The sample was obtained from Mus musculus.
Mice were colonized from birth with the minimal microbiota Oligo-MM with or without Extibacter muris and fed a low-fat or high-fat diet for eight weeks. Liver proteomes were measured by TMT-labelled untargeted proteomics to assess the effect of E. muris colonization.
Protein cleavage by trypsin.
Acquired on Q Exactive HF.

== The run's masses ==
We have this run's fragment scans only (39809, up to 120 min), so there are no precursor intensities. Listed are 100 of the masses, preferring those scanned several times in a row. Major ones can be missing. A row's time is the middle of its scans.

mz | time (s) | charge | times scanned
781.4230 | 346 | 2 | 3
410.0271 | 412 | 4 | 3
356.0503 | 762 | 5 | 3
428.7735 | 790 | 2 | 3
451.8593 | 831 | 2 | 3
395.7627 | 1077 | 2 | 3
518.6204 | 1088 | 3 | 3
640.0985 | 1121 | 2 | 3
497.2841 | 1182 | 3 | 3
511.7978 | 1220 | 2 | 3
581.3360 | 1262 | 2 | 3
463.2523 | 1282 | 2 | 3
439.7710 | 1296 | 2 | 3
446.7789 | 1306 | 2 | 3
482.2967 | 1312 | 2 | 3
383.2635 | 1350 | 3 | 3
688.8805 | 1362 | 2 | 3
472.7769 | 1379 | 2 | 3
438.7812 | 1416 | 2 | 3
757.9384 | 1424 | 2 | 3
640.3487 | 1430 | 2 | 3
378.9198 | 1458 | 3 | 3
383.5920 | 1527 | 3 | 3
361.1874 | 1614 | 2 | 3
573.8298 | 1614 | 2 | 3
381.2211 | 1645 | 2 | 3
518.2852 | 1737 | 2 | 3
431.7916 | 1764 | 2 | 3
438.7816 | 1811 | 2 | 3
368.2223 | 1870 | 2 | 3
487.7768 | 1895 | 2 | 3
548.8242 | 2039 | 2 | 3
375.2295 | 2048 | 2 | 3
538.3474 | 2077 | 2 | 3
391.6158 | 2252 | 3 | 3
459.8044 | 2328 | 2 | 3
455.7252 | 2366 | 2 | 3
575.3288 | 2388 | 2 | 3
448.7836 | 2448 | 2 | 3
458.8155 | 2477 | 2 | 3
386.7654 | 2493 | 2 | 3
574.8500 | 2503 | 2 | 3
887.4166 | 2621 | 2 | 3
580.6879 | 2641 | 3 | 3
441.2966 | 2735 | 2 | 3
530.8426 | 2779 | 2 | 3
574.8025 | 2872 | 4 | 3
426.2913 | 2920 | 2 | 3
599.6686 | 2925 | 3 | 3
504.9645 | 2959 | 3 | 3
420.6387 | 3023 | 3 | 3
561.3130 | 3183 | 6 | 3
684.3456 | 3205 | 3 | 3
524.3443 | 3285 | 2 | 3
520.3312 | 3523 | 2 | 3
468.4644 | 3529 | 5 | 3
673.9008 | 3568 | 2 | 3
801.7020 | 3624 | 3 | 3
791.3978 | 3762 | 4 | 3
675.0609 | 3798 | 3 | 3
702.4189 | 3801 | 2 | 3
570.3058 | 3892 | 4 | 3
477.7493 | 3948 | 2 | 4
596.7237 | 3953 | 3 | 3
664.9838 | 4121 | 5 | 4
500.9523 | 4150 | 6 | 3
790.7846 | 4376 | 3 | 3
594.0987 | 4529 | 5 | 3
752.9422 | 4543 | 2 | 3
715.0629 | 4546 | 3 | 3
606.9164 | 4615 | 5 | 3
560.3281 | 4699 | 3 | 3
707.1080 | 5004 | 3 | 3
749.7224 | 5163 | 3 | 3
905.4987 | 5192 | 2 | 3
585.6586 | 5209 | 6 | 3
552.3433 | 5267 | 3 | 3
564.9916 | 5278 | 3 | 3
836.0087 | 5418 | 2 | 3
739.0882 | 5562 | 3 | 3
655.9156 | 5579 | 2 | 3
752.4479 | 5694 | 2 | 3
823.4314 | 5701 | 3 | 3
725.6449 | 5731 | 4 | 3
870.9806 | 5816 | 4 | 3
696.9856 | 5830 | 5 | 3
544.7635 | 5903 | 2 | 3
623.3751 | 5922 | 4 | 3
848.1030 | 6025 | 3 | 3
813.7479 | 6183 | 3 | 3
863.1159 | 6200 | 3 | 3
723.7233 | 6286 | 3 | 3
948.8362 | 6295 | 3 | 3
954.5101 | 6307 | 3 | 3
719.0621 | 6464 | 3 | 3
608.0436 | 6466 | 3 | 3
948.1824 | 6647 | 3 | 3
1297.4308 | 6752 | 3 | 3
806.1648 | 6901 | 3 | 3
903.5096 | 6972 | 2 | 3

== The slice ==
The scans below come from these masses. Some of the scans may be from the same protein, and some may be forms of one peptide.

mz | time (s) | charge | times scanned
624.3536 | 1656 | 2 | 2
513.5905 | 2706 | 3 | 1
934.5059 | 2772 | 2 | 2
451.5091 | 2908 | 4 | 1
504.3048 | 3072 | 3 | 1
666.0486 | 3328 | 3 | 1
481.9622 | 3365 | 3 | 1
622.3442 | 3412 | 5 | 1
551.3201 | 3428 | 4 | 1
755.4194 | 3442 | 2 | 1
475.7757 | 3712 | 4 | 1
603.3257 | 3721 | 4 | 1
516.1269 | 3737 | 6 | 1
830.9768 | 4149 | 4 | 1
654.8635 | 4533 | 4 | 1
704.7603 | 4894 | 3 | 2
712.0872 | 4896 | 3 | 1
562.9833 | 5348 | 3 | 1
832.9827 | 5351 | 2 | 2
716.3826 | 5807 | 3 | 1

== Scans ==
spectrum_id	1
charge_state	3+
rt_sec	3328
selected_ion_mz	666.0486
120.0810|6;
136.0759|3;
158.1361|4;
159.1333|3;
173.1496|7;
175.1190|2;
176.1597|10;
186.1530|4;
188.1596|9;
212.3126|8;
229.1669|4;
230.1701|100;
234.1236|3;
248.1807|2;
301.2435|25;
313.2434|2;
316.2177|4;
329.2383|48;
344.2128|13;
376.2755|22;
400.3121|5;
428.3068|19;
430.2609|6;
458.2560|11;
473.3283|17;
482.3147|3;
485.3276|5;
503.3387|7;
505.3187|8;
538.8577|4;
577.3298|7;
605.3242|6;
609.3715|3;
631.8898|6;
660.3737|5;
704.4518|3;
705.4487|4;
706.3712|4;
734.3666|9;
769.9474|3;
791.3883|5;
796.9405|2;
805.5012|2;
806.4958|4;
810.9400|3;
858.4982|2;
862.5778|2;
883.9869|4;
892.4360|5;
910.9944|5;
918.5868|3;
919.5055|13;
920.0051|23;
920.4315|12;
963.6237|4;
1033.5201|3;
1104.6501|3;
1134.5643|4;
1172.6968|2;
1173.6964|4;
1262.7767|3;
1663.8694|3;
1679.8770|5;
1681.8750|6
Ion assignments: 376.2755 -> y1+ +K[+229.1629], 505.3187 -> y2+ +E, 862.5778 -> y3+ +K[+229.1629], 963.6237 -> y4+ +T, 482.3147 -> y4++, 538.8577 -> y5++ +I, 1262.7767 -> y7+ +GE, 631.8898 -> y7++, 769.9474 -> y9++ +FE, 344.2128 -> b1+ +[+229.1629]-N, 458.2560 -> b2+ +N, 605.3242 -> b3+ +F, 734.3666 -> b4+ +E, 791.3883 -> b5+ +G, 920.4315 -> b6+ +E, 1033.5201 -> b7+ +I, 1134.5643 -> b8+ +T, 810.9400 -> b10++ +K[+229.1629]E, 316.2177 -> a1+, 430.2609 -> a2+, 577.3298 -> a3+, 706.3712 -> a4+, 892.4360 -> a6+, 660.3737 -> precursor-NH3+++, 120.0810 -> immonium F, 230.1701 -> cleaved tag
Proposed peptides:
1) [+229.1629]-NNFEGEITK[+229.1629]EK[+229.1629] (confidence 0.99)

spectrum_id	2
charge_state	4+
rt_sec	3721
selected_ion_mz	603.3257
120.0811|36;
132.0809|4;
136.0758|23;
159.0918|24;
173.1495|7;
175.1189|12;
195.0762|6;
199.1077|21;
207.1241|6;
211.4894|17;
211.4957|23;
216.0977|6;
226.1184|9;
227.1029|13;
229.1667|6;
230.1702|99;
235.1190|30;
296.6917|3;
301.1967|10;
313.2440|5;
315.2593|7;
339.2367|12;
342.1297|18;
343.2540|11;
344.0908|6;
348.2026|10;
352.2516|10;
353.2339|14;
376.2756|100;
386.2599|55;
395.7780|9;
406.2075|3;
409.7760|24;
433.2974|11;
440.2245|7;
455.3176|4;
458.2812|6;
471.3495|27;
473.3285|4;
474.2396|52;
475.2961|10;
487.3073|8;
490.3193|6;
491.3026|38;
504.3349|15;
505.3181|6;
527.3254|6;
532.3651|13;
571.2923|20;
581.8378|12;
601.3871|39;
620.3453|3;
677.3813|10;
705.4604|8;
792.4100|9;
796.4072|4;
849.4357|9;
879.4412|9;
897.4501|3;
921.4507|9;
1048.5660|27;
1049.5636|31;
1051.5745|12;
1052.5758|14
Ion assignments: 376.2756 -> y1+ +K[+229.1629], 491.3026 -> y2+ +D, 677.3813 -> y3+ +W, 792.4100 -> y4+ +D, 921.4507 -> y5+ +E, 471.3495 -> b2+ +IK[+229.1629], 705.4604 -> b4+ +PH, 353.2339 -> b4++, 409.7760 -> b5++ +L, 475.2961 -> b6++ +M, 342.1297 -> int(PED), 348.2026 -> int(PHL), 159.0918 -> immonium W, 230.1702 -> cleaved tag
Proposed peptides:
1) IK[+229.1629]PHLMSQEVPEDWDK[+229.1629] (confidence 0.99)

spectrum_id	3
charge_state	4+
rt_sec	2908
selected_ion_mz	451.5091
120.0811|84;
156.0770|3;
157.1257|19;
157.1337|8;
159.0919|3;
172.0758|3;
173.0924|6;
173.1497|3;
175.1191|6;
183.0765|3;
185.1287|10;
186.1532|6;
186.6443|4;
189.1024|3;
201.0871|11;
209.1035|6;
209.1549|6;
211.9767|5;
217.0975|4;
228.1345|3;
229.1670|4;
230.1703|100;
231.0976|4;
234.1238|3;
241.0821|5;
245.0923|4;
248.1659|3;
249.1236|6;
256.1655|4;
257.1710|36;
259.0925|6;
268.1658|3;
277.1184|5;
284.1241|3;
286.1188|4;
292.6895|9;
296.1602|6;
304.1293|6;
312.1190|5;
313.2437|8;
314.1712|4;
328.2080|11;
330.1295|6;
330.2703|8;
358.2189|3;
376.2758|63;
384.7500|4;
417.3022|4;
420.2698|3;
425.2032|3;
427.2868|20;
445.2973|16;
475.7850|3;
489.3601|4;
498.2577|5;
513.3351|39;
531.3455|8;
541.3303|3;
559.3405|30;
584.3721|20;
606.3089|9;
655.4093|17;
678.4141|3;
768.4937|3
Ion assignments: 376.2758 -> y1+ +K[+229.1629], 513.3351 -> y2+ +H, 257.1710 -> y2++, 584.3721 -> y3+ +A, 292.6895 -> y3++, 655.4093 -> y4+ +A, 328.2080 -> y4++, 768.4937 -> y5+ +L, 384.7500 -> y5++, 420.2698 -> y6++ +A, 445.2973 -> b2+ +K[+229.1629]S, 559.3405 -> b3+ +N, 475.7850 -> y7-H2O++, 427.2868 -> b2-H2O+, 541.3303 -> b3-H2O+, 330.2703 -> a1+, 417.3022 -> a2+, 531.3455 -> a3+, 157.1337 -> int(AL-CO), 173.0924 -> int(EA-CO), 183.0765 -> int(EA-H2O), 185.1287 -> int(AL), 201.0871 -> int(EA), 209.1035 -> int(AH), 231.0976 -> int(EE-CO), 241.0821 -> int(EE-H2O), 249.1236 -> int(FE-CO), 256.1655 -> int(ALA), 259.0925 -> int(EE), 277.1184 -> int(FE), 296.1602 -> int(EAL-H2O), 312.1190 -> int(EEA-H2O), 314.1712 -> int(EAL), 330.1295 -> int(EEA), 120.0811 -> immonium F, 230.1703 -> cleaved tag
Proposed peptides:
1) K[+229.1629]SNFEEALAAHK[+229.1629] (confidence 0.95)

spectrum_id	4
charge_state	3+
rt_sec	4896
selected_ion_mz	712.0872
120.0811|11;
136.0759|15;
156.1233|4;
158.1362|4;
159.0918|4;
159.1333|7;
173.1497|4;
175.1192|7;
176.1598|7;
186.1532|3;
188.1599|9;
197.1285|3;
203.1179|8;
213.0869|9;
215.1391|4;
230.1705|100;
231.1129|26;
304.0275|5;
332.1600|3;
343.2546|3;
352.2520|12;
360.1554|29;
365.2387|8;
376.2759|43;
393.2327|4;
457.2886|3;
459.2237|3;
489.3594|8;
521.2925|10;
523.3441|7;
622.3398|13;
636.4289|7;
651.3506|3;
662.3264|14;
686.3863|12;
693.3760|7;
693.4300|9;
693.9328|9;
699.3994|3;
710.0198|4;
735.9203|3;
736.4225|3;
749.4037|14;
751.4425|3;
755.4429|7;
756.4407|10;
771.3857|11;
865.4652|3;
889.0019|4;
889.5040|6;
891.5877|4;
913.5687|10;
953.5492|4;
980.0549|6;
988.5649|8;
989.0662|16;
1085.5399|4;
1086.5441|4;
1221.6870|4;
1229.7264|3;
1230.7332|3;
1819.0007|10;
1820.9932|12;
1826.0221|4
Ion assignments: 376.2759 -> y1+ +K[+229.1629], 523.3441 -> y2+ +F, 636.4289 -> y3+ +L, 891.5877 -> y6+ +GVV, 693.4300 -> y8++ +K[+229.1629]D[+21.9819], 393.2327 -> b1+ +[+229.1629]-Y, 521.2925 -> b2+ +Q, 749.4037 -> b4+ +LD, 622.3398 -> b6++ +K[+229.1629]D[+21.9819], 365.2387 -> a1+, 120.0811 -> immonium F, 136.0759 -> immonium Y, 230.1705 -> cleaved tag, 693.9328 -> y8++ isotope
Proposed peptides:
1) [+229.1629]-YQLDK[+229.1629]DGVVLFK[+229.1629] + a sodium ion in place of a proton (+21.982 Da) (site open) (confidence 0.90)

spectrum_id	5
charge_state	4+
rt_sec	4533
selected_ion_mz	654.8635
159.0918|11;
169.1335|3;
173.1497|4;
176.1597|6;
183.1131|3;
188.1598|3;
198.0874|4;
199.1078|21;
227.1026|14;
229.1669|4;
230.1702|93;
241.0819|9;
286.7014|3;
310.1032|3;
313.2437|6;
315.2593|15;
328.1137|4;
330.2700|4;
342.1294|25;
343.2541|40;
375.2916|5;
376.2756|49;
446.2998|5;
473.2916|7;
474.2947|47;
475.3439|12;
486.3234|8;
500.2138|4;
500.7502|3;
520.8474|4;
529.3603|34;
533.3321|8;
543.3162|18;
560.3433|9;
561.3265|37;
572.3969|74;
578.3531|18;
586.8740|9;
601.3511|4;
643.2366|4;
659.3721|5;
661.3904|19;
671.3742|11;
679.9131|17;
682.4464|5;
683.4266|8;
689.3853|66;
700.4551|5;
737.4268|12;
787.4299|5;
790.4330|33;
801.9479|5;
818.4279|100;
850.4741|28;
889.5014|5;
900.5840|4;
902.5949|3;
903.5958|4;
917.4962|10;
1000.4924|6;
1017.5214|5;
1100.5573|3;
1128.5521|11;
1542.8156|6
Ion assignments: 376.2756 -> y1+ +K[+229.1629], 475.3439 -> y2+ +V, 572.3969 -> y3+ +P, 286.7014 -> y3++, 700.4551 -> y4+ +Q, 529.3603 -> y5++ +K[+229.1629], 586.8740 -> y6++ +D, 679.9131 -> y7++ +W, 737.4268 -> y8++ +D, 801.9479 -> y9++ +E, 850.4741 -> y10++ +P, 343.2541 -> b1+ +[+229.1629]-L, 474.2947 -> b2+ +M, 561.3265 -> b3+ +S, 689.3853 -> b4+ +Q, 818.4279 -> b5+ +E, 917.4962 -> b6+ +V, 682.4464 -> y4-H2O+, 683.4266 -> y4-NH3+, 520.8474 -> y5-NH3++, 543.3162 -> b3-H2O+, 671.3742 -> b4-H2O+, 315.2593 -> a1+, 446.2998 -> a2+, 533.3321 -> a3+, 661.3904 -> a4+, 790.4330 -> a5+, 889.5014 -> a6+, 199.1078 -> int(PE-CO), 227.1026 -> int(PE), 342.1294 -> int(PED), 473.2916 -> int(DK[+229.1629]), 486.3234 -> int(K[+229.1629]Q), 601.3511 -> int(DK[+229.1629]Q), 643.2366 -> int(PEDWD), 659.3721 -> int(WDK[+229.1629]), 787.4299 -> int(WDK[+229.1629]Q), 1000.4924 -> int(PEDWDK[+229.1629]), 159.0918 -> immonium W, 230.1702 -> cleaved tag
Proposed peptides:
1) [+229.1629]-LMSQEVPEDWDK[+229.1629]QPVK[+229.1629] (confidence 0.99)

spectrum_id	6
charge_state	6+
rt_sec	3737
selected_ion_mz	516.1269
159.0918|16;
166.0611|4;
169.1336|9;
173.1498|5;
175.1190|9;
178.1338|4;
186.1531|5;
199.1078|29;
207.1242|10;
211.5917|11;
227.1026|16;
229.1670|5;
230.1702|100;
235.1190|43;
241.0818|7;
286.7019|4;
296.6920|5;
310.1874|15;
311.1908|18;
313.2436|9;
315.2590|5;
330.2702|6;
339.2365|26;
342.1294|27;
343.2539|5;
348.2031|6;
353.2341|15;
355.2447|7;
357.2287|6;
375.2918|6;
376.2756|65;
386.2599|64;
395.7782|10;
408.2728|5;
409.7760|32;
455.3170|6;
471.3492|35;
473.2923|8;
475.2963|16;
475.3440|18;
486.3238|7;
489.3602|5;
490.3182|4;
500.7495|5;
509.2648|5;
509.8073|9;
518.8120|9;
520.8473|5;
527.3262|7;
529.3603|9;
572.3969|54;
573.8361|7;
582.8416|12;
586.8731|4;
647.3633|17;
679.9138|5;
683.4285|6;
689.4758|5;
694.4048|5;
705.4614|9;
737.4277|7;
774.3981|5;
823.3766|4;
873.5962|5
Compared with scan 5, the neutral mass is about 475.29 Da heavier. Shared peaks include that scan's y1+, y2+, y3+, y3++, y5++, y6++, y7++ and y8++.
Ion assignments: 376.2756 -> y1+ +K[+229.1629], 475.3440 -> y2+ +V, 572.3969 -> y3+ +P, 286.7019 -> y3++, 529.3603 -> y5++ +K[+229.1629]Q, 586.8731 -> y6++ +D, 679.9138 -> y7++ +W, 737.4277 -> y8++ +D, 471.3492 -> b2+ +IK[+229.1629], 705.4614 -> b4+ +PH, 353.2341 -> b4++, 409.7760 -> b5++ +L, 475.2963 -> b6++ +M, 518.8120 -> b7++ +S, 582.8416 -> b8++ +Q, 647.3633 -> b9++ +E, 683.4285 -> y4-NH3+, 520.8473 -> y5-NH3++, 509.8073 -> b7-H2O++, 573.8361 -> b8-H2O++, 342.1294 -> int(PED), 348.2031 -> int(PHL), 774.3981 -> int(DWDK[+229.1629]), 159.0918 -> immonium W, 230.1702 -> cleaved tag
Proposed peptides:
1) IK[+229.1629]PHLMSQEVPEDWDK[+229.1629]QPVK[+229.1629] (confidence 0.99)

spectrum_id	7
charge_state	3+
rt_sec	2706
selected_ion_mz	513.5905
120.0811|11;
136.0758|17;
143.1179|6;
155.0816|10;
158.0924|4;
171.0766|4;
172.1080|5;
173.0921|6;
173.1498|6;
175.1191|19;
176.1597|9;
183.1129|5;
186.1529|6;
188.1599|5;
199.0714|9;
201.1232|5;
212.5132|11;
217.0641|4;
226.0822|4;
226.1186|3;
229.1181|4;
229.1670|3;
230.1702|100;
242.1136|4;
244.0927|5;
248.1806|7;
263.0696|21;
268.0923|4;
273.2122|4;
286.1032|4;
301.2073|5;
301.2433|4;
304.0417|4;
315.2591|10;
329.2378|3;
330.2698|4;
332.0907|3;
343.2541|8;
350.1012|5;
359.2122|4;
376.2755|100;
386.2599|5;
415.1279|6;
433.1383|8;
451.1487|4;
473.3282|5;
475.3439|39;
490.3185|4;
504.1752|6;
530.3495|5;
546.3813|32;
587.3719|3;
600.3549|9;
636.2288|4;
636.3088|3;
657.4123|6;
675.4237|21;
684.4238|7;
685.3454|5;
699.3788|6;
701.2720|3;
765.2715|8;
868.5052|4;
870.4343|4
Ion assignments: 376.2755 -> y1+ +K[+229.1629], 475.3439 -> y2+ +V, 546.3813 -> y3+ +A, 675.4237 -> y4+ +E, 263.0696 -> b2+ +M[+15.9949]D, 350.1012 -> b3+ +S, 451.1487 -> b4+ +T, 636.2288 -> b6+ +AN, 765.2715 -> b7+ +E, 657.4123 -> y4-H2O+, 199.0714 -> b2-CH4SO+, 286.1032 -> b3-CH4SO+, 332.0907 -> b3-H2O+, 433.1383 -> b4-H2O+, 504.1752 -> b5-H2O+, 701.2720 -> b7-CH4SO+, 230.1702 -> cleaved tag
Proposed peptides:
1) M[+15.9949]DSTANEVEAVK[+229.1629] (confidence 0.99)

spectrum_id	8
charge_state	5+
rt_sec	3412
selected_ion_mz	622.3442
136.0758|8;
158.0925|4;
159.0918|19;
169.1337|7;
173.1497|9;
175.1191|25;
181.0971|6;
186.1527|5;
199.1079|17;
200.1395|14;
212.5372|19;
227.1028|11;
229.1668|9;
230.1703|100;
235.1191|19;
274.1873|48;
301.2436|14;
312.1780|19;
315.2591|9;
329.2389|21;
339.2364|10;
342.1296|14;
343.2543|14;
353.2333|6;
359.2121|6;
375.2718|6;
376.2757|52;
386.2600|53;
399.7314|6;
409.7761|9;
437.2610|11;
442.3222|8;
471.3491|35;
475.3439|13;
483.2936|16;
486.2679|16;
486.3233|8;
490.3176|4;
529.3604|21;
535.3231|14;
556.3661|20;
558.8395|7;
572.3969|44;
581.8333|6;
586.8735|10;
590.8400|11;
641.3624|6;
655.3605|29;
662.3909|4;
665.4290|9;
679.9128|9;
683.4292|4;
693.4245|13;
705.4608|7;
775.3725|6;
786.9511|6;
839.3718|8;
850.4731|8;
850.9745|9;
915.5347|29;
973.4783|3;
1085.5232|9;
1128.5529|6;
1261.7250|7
Compared with scan 6, this peptide measures about 15.97 Da heavier. Recurring here: scan 6's b4++, b5++, y1+, y2+, y3+, y5++, y6++ and y7++. Shifted by that mass, divided by the ion's charge: that scan's b9++ to 655.3605.
Ion assignments: 376.2757 -> y1+ +K[+229.1629], 475.3439 -> y2+ +V, 572.3969 -> y3+ +P, 529.3604 -> y5++ +K[+229.1629]Q, 586.8735 -> y6++ +D, 679.9128 -> y7++ +W, 850.4731 -> y10++ +PED, 471.3491 -> b2+ +IK[+229.1629], 705.4608 -> b4+ +PH, 353.2333 -> b4++, 409.7761 -> b5++ +L, 483.2936 -> b6++ +M[+15.9949], 590.8400 -> b8++ +SQ, 655.3605 -> b9++ +E, 683.4292 -> y4-NH3+, 581.8333 -> b8-H2O++, 342.1296 -> int(PED), 159.0918 -> immonium W, 230.1703 -> cleaved tag, 850.9745 -> y10++ isotope
Proposed peptides:
1) IK[+229.1629]PHLM[+15.9949]SQEVPEDWDK[+229.1629]QPVK[+229.1629] (confidence 0.90)

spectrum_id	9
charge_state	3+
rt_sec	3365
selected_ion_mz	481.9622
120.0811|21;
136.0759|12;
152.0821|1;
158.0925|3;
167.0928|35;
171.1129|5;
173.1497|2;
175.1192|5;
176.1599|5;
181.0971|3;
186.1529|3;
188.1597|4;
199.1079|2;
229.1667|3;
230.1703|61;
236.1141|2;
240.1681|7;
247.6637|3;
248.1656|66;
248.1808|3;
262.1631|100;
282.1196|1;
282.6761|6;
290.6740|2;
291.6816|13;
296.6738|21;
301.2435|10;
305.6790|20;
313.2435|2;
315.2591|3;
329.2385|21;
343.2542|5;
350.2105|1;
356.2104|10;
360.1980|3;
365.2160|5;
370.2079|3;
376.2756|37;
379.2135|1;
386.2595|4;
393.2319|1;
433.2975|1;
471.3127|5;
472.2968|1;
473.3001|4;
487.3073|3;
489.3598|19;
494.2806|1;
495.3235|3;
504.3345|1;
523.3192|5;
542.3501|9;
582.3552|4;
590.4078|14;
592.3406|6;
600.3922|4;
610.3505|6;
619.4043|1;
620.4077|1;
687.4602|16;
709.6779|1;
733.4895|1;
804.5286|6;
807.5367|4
Ion assignments: 376.2756 -> y1+ +K[+229.1629], 489.3598 -> y2+ +L, 590.4078 -> y3+ +T, 687.4602 -> y4+ +P, 329.2385 -> b1+ +[+229.1629]-V, 523.3192 -> b2+ +H[+57.0215], 262.1631 -> b2++, 610.3505 -> b3+ +S, 305.6790 -> b3++, 379.2135 -> b4++ +F, 592.3406 -> b3-H2O+, 296.6738 -> b3-H2O++, 370.2079 -> b4-H2O++, 301.2435 -> a1+, 495.3235 -> a2+, 582.3552 -> a3+, 171.1129 -> int(PT-CO), 181.0971 -> int(PT-H2O), 199.1079 -> int(PT), 282.1196 -> int(H[+57.0215]S), 120.0811 -> immonium F, 230.1703 -> cleaved tag
Proposed peptides:
1) [+229.1629]-VH[+57.0215]SFPTLK[+229.1629] (confidence 0.75)
2) another sequence or form (confidence 0.25)

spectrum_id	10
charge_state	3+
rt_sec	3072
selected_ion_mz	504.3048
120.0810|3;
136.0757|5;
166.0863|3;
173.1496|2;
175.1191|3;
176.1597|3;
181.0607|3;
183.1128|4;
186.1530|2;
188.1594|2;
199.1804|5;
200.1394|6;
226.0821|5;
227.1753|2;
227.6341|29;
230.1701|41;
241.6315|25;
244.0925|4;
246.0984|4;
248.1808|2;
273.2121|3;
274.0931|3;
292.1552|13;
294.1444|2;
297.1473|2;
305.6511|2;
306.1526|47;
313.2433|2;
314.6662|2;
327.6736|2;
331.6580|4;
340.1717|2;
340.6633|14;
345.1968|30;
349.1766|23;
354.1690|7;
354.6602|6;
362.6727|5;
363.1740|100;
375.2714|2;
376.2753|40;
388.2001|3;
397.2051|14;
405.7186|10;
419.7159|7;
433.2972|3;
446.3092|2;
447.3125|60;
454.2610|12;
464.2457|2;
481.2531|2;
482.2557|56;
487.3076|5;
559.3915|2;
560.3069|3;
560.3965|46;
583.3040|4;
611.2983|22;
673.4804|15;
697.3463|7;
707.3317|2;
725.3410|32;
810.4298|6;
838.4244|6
Ion assignments: 376.2753 -> y1+ +K[+229.1629], 447.3125 -> y2+ +A, 560.3965 -> y3+ +I, 673.4804 -> y4+ +I, 345.1968 -> b1+ +[+229.1629]-D, 482.2557 -> b2+ +H, 241.6315 -> b2++, 611.2983 -> b3+ +E, 306.1526 -> b3++, 725.3410 -> b4+ +N, 363.1740 -> b4++, 838.4244 -> b5+ +I, 419.7159 -> b5++, 464.2457 -> b2-H2O+, 297.1473 -> b3-H2O++, 707.3317 -> b4-H2O+, 354.1690 -> b4-H2O++, 354.6602 -> b4-NH3++, 454.2610 -> a2+, 583.3040 -> a3+, 697.3463 -> a4+, 810.4298 -> a5+, 199.1804 -> int(II-CO), 226.0821 -> int(EN-H2O), 227.1753 -> int(II), 244.0925 -> int(EN), 230.1701 -> cleaved tag
Proposed peptides:
1) [+229.1629]-DHENIIIAK[+229.1629] (confidence 0.99)

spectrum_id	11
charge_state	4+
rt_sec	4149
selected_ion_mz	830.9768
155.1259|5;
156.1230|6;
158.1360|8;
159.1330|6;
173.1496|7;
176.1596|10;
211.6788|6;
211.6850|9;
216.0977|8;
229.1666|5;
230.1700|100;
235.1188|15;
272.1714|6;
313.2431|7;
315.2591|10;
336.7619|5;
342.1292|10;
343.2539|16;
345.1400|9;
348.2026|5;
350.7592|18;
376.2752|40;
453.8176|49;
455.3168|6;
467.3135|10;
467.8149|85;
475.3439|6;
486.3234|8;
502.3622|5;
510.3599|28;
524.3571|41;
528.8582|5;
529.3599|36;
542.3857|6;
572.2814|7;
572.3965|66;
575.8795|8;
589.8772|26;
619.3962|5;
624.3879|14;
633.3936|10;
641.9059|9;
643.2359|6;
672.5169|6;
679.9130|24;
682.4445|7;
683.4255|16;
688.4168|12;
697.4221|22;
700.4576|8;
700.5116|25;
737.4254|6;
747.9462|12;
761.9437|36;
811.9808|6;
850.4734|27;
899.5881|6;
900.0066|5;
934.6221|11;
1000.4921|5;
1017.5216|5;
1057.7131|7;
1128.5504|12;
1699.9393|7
Relative to scan 6, the neutral mass is about 229.16 Da heavier. The peaks in common include that scan's y1+, y2+, y3+, y5++, y7++ and y8++. Moved by the same mass, divided by the ion's charge: that scan's b2+ to 700.5116, b4+ to 934.6221, b4++ to 467.8149, b5++ to 524.3571, b6++ to 589.8772.
Ion assignments: 376.2752 -> y1+ +K[+229.1629], 475.3439 -> y2+ +V, 572.3965 -> y3+ +P, 700.4576 -> y4+ +Q, 1057.7131 -> y5+ +K[+229.1629], 529.3599 -> y5++, 679.9130 -> y7++ +WD, 737.4254 -> y8++ +D, 1699.9393 -> y10+ +PE, 850.4734 -> y10++, 900.0066 -> y11++ +V, 343.2539 -> b1+ +[+229.1629]-I, 700.5116 -> b2+ +K[+229.1629], 350.7592 -> b2++, 934.6221 -> b4+ +PH, 467.8149 -> b4++, 524.3571 -> b5++ +L, 589.8772 -> b6++ +M, 633.3936 -> b7++ +S, 697.4221 -> b8++ +Q, 761.9437 -> b9++ +E, 682.4445 -> y4-H2O+, 683.4255 -> y4-NH3+, 624.3879 -> b7-H2O++, 688.4168 -> b8-H2O++, 315.2591 -> a1+, 672.5169 -> a2+, 216.0977 -> int(SQ), 235.1188 -> int(PH), 342.1292 -> int(PED), 345.1400 -> int(SQE), 348.2026 -> int(PHL), 455.3168 -> int(K[+229.1629]P), 486.3234 -> int(K[+229.1629]Q), 643.2359 -> int(PEDWD), 1000.4921 -> int(PEDWDK[+229.1629]), 230.1700 -> cleaved tag
Proposed peptides:
1) [+229.1629]-IK[+229.1629]PHLMSQEVPEDWDK[+229.1629]QPVK[+229.1629] (confidence 0.99)

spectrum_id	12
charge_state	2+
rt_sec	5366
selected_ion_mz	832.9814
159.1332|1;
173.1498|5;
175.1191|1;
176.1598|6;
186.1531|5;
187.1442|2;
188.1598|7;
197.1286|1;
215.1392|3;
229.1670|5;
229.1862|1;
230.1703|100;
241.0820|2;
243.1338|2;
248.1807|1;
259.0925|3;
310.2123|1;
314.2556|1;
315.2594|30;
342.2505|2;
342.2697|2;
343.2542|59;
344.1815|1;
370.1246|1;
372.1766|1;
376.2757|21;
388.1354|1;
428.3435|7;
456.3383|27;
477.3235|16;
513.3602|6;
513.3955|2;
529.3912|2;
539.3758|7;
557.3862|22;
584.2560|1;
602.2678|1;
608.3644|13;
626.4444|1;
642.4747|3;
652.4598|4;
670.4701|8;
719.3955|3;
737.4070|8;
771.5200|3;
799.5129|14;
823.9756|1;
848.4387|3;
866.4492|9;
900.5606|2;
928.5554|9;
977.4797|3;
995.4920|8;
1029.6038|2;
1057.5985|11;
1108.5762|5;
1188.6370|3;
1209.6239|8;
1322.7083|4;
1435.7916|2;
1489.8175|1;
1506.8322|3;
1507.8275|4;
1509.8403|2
Ion assignments: 376.2757 -> y1+ +K[+229.1629], 477.3235 -> y2+ +T, 608.3644 -> y3+ +M, 737.4070 -> y4+ +E, 866.4492 -> y5+ +E, 995.4920 -> y6+ +E, 1108.5762 -> y7+ +L, 1209.6239 -> y8+ +T, 1322.7083 -> y9+ +I, 343.2542 -> b1+ +[+229.1629]-L, 456.3383 -> b2+ +I, 557.3862 -> b3+ +T, 670.4701 -> b4+ +L, 799.5129 -> b5+ +E, 928.5554 -> b6+ +E, 1057.5985 -> b7+ +E, 1188.6370 -> b8+ +M, 719.3955 -> y4-H2O+, 848.4387 -> y5-H2O+, 977.4797 -> y6-H2O+, 539.3758 -> b3-H2O+, 652.4598 -> b4-H2O+, 315.2594 -> a1+, 428.3435 -> a2+, 529.3912 -> a3+, 642.4747 -> a4+, 771.5200 -> a5+, 900.5606 -> a6+, 1029.6038 -> a7+, 823.9756 -> precursor-H2O++, 187.1442 -> int(IT-CO), 197.1286 -> int(IT-H2O), 215.1392 -> int(IT), 241.0820 -> int(EE-H2O), 243.1338 -> int(LE), 259.0925 -> int(EE), 344.1815 -> int(TLE), 370.1246 -> int(EEE-H2O), 372.1766 -> int(LEE), 388.1354 -> int(EEE), 230.1703 -> cleaved tag
Proposed peptides:
1) [+229.1629]-LITLEEEMTK[+229.1629] (confidence 0.99)

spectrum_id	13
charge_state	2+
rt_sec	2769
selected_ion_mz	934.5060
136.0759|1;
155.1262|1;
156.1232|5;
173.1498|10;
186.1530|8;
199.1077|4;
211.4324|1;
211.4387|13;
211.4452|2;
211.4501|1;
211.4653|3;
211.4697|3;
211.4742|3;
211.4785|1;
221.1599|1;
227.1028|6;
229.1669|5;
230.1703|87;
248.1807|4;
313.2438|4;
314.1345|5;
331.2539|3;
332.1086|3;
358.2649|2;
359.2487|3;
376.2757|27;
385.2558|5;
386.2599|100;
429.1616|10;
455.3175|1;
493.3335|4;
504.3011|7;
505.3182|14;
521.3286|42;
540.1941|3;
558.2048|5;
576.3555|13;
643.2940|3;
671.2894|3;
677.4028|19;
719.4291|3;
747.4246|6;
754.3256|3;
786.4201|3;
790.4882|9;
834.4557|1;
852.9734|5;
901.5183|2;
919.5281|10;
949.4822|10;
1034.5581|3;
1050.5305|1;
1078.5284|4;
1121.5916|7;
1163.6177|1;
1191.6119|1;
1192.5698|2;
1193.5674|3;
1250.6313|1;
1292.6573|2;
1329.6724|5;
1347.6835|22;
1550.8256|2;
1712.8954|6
Ion assignments: 376.2757 -> y1+ +K[+229.1629], 505.3182 -> y2+ +E, 576.3555 -> y3+ +A, 677.4028 -> y4+ +T, 790.4882 -> y5+ +L, 919.5281 -> y6+ +E, 1034.5581 -> y7+ +D, 1121.5916 -> y8+ +S, 1250.6313 -> y9+ +E, 1347.6835 -> y10+ +P, 852.9734 -> y11++ +K[+229.1629], 521.3286 -> b2+ +YK[+229.1629], 747.4246 -> b4+ +PE, 834.4557 -> b5+ +S, 949.4822 -> b6+ +D, 1078.5284 -> b7+ +E, 1191.6119 -> b8+ +L, 1292.6573 -> b9+ +T, 358.2649 -> y1-H2O+, 359.2487 -> y1-NH3+, 901.5183 -> y6-H2O+, 1329.6724 -> y10-H2O+, 504.3011 -> b2-NH3+, 493.3335 -> a2+, 719.4291 -> a4+, 1050.5305 -> a7+, 1163.6177 -> a8+, 199.1077 -> int(PE-CO), 227.1028 -> int(PE), 314.1345 -> int(PES), 332.1086 -> int(ESD), 429.1616 -> int(PESD), 455.3175 -> int(K[+229.1629]P), 558.2048 -> int(PESDE), 671.2894 -> int(PESDEL), 136.0759 -> immonium Y, 230.1703 -> cleaved tag
Proposed peptides:
1) YK[+229.1629]PESDELTAEK[+229.1629] (confidence 0.99)

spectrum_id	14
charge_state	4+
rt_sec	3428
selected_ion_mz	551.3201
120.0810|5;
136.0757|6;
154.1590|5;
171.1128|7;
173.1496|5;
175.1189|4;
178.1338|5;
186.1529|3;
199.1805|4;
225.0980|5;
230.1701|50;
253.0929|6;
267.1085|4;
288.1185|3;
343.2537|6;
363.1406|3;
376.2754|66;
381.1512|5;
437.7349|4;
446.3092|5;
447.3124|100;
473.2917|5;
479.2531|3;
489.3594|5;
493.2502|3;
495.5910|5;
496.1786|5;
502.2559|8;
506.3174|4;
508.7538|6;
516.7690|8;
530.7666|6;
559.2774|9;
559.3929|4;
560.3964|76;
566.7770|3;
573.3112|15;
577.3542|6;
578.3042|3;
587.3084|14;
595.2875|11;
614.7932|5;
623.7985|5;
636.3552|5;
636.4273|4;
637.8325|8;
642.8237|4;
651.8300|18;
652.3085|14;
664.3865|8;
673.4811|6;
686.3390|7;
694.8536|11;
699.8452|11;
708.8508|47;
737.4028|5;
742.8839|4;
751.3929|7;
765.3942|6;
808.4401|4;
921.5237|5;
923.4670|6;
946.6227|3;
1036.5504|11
Relative to scan 10, the neutral mass is about 691.36 Da heavier. The peaks in common include that scan's y1+, y2+, y3+ and y4+. Shifted by that mass, divided by the ion's charge: scan 10's b1+ to 1036.5504 (b7+ here), b2++ to 587.3084 (b8++ here), b3++ to 651.8300 (b9++ here), b4++ to 708.8508 (b10++ here), b5++ to 765.3942 (b11++ here).
Ion assignments: 376.2754 -> y1+ +K[+229.1629], 447.3124 -> y2+ +A, 560.3964 -> y3+ +I, 673.4811 -> y4+ +I, 171.1128 -> b2+ +LG, 921.5237 -> b6+, 1036.5504 -> b7+ +D, 587.3084 -> b8++ +H, 651.8300 -> b9++ +E, 708.8508 -> b10++ +N, 765.3942 -> b11++ +I, 578.3042 -> b8-H2O++, 642.8237 -> b9-H2O++, 699.8452 -> b10-H2O++, 225.0980 -> int(DH-CO), 253.0929 -> int(DH), 267.1085 -> int(HE), 288.1185 -> int(GET), 363.1406 -> int(HEN-H2O), 381.1512 -> int(HEN), 473.2917 -> int(K[+229.1629]D), 496.1786 -> int(DHEN), 636.3552 -> int(YK[+229.1629]D), 737.4028 -> int(TYK[+229.1629]D), 136.0757 -> immonium Y, 230.1701 -> cleaved tag
Proposed peptides:
1) LGETYK[+229.1629]DHENIIIAK[+229.1629] (confidence 0.99)

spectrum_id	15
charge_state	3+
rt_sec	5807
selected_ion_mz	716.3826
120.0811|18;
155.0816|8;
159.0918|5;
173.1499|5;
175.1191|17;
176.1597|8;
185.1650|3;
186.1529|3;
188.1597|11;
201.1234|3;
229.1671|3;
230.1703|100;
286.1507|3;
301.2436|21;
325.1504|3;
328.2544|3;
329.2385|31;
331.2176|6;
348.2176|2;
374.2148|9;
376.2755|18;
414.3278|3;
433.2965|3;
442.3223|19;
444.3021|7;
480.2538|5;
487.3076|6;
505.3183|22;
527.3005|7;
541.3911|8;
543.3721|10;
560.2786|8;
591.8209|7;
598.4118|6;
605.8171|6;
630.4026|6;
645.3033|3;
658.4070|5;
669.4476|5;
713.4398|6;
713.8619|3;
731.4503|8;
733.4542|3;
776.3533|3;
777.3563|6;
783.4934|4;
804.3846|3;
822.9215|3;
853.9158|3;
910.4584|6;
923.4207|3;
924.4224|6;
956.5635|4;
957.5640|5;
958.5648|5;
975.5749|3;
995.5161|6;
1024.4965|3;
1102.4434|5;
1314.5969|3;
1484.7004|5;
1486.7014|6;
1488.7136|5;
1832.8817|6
Ion assignments: 376.2755 -> y1+ +K[+229.1629], 505.3183 -> y2+ +E, 329.2385 -> b1+ +[+229.1629]-V, 442.3223 -> b2+ +L, 541.3911 -> b3+ +V, 598.4118 -> b4+ +G, 669.4476 -> b5+ +A, 783.4934 -> b6+ +N, 487.3076 -> y2-H2O+, 301.2436 -> a1+, 414.3278 -> a2+, 120.0811 -> immonium F, 230.1703 -> cleaved tag
Proposed peptides:
1) [+229.1629]-VLVGANFEEVAFDEK[+229.1629] and a sodium ion in place of a proton (+21.982 Da), position not fixed by the fragments (confidence 0.90)

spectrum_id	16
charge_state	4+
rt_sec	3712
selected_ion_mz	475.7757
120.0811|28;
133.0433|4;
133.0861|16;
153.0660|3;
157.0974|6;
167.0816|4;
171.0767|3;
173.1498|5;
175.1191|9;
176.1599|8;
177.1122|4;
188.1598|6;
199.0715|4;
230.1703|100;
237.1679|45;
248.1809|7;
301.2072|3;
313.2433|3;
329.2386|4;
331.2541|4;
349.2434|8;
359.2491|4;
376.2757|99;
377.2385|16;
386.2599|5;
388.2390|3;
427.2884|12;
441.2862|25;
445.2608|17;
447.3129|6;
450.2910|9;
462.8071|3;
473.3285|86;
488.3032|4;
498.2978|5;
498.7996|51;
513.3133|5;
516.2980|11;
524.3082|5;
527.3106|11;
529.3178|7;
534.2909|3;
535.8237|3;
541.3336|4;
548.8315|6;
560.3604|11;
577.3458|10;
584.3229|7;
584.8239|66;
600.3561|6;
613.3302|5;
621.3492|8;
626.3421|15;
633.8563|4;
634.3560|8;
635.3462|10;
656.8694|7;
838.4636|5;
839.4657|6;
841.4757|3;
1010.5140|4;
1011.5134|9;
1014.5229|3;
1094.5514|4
Ion assignments: 376.2757 -> y1+ +K[+229.1629], 473.3285 -> y2+ +P, 237.1679 -> y2++, 560.3604 -> y3+ +S, 377.2385 -> b1+ +[+229.1629]-F, 524.3082 -> b2+ +F, 441.2862 -> b3++ +K[+229.1629], 498.7996 -> b4++ +N[+0.9840], 527.3106 -> b5++ +G, 584.8239 -> b6++ +D, 635.3462 -> b7++ +T, 359.2491 -> y1-NH3+, 626.3421 -> b7-H2O++, 349.2434 -> a1+, 120.0811 -> immonium F, 230.1703 -> cleaved tag
Proposed peptides:
1) [+229.1629]-FFK[+229.1629]N[+0.9840]GDTASPK[+229.1629] (confidence 0.99)

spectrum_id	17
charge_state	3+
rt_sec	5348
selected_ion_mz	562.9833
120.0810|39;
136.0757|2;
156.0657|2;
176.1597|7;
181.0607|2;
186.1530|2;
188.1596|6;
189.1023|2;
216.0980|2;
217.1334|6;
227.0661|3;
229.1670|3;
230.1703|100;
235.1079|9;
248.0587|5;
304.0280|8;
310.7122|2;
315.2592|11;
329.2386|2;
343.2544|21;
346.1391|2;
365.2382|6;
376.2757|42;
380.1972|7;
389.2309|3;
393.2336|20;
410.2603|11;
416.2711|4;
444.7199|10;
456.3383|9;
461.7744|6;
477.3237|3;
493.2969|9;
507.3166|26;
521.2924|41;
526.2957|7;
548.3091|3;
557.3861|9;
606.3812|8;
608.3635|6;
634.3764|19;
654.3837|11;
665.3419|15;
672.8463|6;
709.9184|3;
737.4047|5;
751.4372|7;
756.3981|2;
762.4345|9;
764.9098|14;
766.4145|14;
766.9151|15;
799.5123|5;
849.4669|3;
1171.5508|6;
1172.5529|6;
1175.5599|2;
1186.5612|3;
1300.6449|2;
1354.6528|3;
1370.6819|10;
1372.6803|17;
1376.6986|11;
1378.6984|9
Against scan 12, this peptide measures about 21.98 Da heavier. The peaks in common include scan 12's b1+, b2+, b3+, b5+, y1+, y2+ and y3+.
Ion assignments: 376.2757 -> y1+ +K[+229.1629], 477.3237 -> y2+ +T, 608.3635 -> y3+ +M, 380.1972 -> y4++ +E[+21.9819], 444.7199 -> y5++ +E, 672.8463 -> y9++, 343.2544 -> b1+ +[+229.1629]-L, 456.3383 -> b2+ +I, 557.3861 -> b3+ +T, 799.5123 -> b5+ +LE, 315.2592 -> a1+, 230.1703 -> cleaved tag
Proposed peptides:
1) [+229.1629]-LITLEEEMTK[+229.1629] with a sodium ion in place of a proton (+21.982 Da); the site is not settled (confidence 0.90)

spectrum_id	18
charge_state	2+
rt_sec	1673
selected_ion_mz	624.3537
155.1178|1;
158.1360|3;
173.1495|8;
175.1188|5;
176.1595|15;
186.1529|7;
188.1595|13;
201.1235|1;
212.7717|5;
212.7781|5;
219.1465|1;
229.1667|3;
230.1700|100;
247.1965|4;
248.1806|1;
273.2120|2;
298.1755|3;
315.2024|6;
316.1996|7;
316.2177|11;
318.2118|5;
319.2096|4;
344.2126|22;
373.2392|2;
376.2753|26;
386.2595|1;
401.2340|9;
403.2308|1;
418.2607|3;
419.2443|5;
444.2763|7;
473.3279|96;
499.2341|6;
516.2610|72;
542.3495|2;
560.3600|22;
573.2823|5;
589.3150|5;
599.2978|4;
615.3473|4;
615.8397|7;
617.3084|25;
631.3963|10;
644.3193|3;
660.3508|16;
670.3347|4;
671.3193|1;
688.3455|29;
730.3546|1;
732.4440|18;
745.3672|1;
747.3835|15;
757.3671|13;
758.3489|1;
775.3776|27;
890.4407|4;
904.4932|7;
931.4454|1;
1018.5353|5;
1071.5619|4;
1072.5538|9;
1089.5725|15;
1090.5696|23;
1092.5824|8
Against scan 16, this peptide measures about 652.38 Da lighter. The peaks in common include scan 16's y1+, y2+ and y3+.
Ion assignments: 376.2753 -> y1+ +K[+229.1629], 473.3279 -> y2+ +P, 560.3600 -> y3+ +S, 631.3963 -> y4+ +A, 316.1996 -> y4++, 732.4440 -> y5+ +T, 904.4932 -> y7+ +GD, 344.2126 -> b1+ +[+229.1629]-N, 401.2340 -> b2+ +G, 516.2610 -> b3+ +D, 617.3084 -> b4+ +T, 688.3455 -> b5+ +A, 775.3776 -> b6+ +S, 542.3495 -> y3-H2O+, 499.2341 -> b3-NH3+, 599.2978 -> b4-H2O+, 670.3347 -> b5-H2O+, 671.3193 -> b5-NH3+, 757.3671 -> b6-H2O+, 758.3489 -> b6-NH3+, 316.2177 -> a1+, 373.2392 -> a2+, 589.3150 -> a4+, 660.3508 -> a5+, 747.3835 -> a6+, 615.3473 -> precursor-H2O++, 615.8397 -> precursor-NH3++, 230.1700 -> cleaved tag
Proposed peptides:
1) [+229.1629]-NGDTASPK[+229.1629] (confidence 0.99)

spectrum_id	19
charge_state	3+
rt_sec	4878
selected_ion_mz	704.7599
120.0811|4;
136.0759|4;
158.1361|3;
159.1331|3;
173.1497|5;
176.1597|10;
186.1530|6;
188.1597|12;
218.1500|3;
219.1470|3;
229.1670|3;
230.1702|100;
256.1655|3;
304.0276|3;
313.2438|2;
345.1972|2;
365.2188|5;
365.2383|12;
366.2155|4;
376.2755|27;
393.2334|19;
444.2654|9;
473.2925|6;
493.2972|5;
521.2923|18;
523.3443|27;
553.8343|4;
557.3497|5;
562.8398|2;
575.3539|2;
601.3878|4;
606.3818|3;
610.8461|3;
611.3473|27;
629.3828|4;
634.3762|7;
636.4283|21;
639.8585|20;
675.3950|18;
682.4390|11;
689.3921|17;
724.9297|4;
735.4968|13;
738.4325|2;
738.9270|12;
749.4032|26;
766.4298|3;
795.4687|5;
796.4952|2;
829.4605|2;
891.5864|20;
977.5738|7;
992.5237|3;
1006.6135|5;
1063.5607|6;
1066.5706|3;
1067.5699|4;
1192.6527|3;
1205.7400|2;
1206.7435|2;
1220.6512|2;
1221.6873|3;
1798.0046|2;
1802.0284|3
Relative to scan 4, this peptide measures about 21.98 Da lighter. Recurring here: scan 4's b1+, b2+, b4+, y1+, y2+, y3+ and y6+. Moved by the same mass, divided by the ion's charge: that scan's b6++ to 611.3473, y8++ to 682.4390.
Ion assignments: 376.2755 -> y1+ +K[+229.1629], 523.3443 -> y2+ +F, 636.4283 -> y3+ +L, 735.4968 -> y4+ +V, 891.5864 -> y6+ +GV, 1006.6135 -> y7+ +D, 682.4390 -> y8++ +K[+229.1629], 796.4952 -> y10++ +LD, 393.2334 -> b1+ +[+229.1629]-Y, 521.2923 -> b2+ +Q, 634.3762 -> b3+ +L, 749.4032 -> b4+ +D, 553.8343 -> b5++ +K[+229.1629], 1221.6873 -> b6+ +D, 611.3473 -> b6++, 639.8585 -> b7++ +G, 689.3921 -> b8++ +V, 738.9270 -> b9++ +V, 795.4687 -> b10++ +L, 365.2383 -> a1+, 493.2972 -> a2+, 606.3818 -> a3+, 256.1655 -> int(GVV), 473.2925 -> int(DK[+229.1629]), 629.3828 -> int(K[+229.1629]DGV), 120.0811 -> immonium F, 136.0759 -> immonium Y, 230.1702 -> cleaved tag
Proposed peptides:
1) [+229.1629]-YQLDK[+229.1629]DGVVLFK[+229.1629] (confidence 0.99)

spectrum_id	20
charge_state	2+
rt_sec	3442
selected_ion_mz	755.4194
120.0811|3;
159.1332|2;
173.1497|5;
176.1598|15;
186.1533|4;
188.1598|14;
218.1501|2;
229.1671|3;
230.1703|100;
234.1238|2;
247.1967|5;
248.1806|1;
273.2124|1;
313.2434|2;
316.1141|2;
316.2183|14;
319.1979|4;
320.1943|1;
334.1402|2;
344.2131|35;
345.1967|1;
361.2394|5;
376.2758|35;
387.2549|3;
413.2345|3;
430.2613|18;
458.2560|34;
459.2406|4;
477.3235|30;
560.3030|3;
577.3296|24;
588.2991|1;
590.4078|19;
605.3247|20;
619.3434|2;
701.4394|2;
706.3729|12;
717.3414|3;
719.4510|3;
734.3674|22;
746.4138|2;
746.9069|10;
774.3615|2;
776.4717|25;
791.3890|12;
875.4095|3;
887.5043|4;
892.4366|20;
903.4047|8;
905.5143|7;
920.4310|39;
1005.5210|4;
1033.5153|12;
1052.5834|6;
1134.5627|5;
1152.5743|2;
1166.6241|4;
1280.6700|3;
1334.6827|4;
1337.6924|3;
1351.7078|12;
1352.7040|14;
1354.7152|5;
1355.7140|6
Compared with scan 1, this peptide measures about 486.30 Da lighter. Shared peaks include that scan's b2+, b3+, b4+, b5+, b6+, b7+, b8+ and y1+. Moved by the same mass: that scan's y4+ to 477.3235 (y2+ here), y7+ to 776.4717 (y5+ here).
Ion assignments: 376.2758 -> y1+ +K[+229.1629], 477.3235 -> y2+ +T, 590.4078 -> y3+ +I, 719.4510 -> y4+ +E, 776.4717 -> y5+ +G, 905.5143 -> y6+ +E, 1052.5834 -> y7+ +F, 1166.6241 -> y8+ +N, 344.2131 -> b1+ +[+229.1629]-N, 458.2560 -> b2+ +N, 605.3247 -> b3+ +F, 734.3674 -> b4+ +E, 791.3890 -> b5+ +G, 920.4310 -> b6+ +E, 1033.5153 -> b7+ +I, 1134.5627 -> b8+ +T, 701.4394 -> y4-H2O+, 887.5043 -> y6-H2O+, 588.2991 -> b3-NH3+, 717.3414 -> b4-NH3+, 774.3615 -> b5-NH3+, 903.4047 -> b6-NH3+, 316.2183 -> a1+, 430.2613 -> a2+, 577.3296 -> a3+, 706.3729 -> a4+, 892.4366 -> a6+, 1005.5210 -> a7+, 746.4138 -> precursor-H2O++, 746.9069 -> precursor-NH3++, 316.1141 -> int(EGE), 334.1402 -> int(FEG), 120.0811 -> immonium F, 230.1703 -> cleaved tag
Proposed peptides:
1) [+229.1629]-NNFEGEITK[+229.1629] (confidence 0.99)

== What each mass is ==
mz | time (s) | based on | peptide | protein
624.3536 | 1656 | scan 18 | [+229.1629]-NGDTASPK[+229.1629] | P4hb
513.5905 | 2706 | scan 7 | M[+15.9949]DSTANEVEAVK[+229.1629] | P4hb
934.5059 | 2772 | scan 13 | YK[+229.1629]PESDELTAEK[+229.1629] | P4hb
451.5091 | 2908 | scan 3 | K[+229.1629]SNFEEALAAHK[+229.1629] | P4hb
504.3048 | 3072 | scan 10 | [+229.1629]-DHENIIIAK[+229.1629] | P4hb
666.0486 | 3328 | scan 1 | [+229.1629]-NNFEGEITK[+229.1629]EK[+229.1629] | P4hb
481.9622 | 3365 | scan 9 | [+229.1629]-VH[+57.0215]SFPTLK[+229.1629] (uncertain) | P4hb, if the peptide is right
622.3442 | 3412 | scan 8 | IK[+229.1629]PHLM[+15.9949]SQEVPEDWDK[+229.1629]QPVK[+229.1629] | P4hb
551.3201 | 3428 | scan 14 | LGETYK[+229.1629]DHENIIIAK[+229.1629] | P4hb
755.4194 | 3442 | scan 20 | [+229.1629]-NNFEGEITK[+229.1629] | P4hb
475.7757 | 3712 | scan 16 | [+229.1629]-FFK[+229.1629]N[+0.9840]GDTASPK[+229.1629] | P4hb
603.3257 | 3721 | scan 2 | IK[+229.1629]PHLMSQEVPEDWDK[+229.1629] | P4hb
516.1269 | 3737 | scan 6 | IK[+229.1629]PHLMSQEVPEDWDK[+229.1629]QPVK[+229.1629] | P4hb
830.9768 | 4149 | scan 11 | [+229.1629]-IK[+229.1629]PHLMSQEVPEDWDK[+229.1629]QPVK[+229.1629] | P4hb
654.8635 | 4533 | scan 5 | [+229.1629]-LMSQEVPEDWDK[+229.1629]QPVK[+229.1629] | P4hb
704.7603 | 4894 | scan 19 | [+229.1629]-YQLDK[+229.1629]DGVVLFK[+229.1629] | P4hb
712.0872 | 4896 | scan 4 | [+229.1629]-YQLDK[+229.1629]DGVVLFK[+229.1629] and a sodium ion in place of a proton (+21.982 Da), position not fixed by the fragments | P4hb
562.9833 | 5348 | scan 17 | [+229.1629]-LITLEEEMTK[+229.1629] plus a sodium ion in place of a proton (+21.982 Da), site not determined | P4hb
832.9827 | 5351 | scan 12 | [+229.1629]-LITLEEEMTK[+229.1629] | P4hb
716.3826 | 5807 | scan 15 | [+229.1629]-VLVGANFEEVAFDEK[+229.1629] with a sodium ion in place of a proton (+21.982 Da) (unlocalised) | P4hb

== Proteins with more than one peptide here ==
- Scans 1, 2, 3, 4, 5, 6, 7, 8, 10, 11, 12, 13, 14, 15, 16, 17, 18, 19 and 20: 15 peptides of Protein disulfide-isomerase (P4hb, P09103). These scans cover residues 33-44, 106-116, 198-209, 216-226, 319-340, 353-387 and 412-438 of its 509 residues. Scan 9 may belong here too.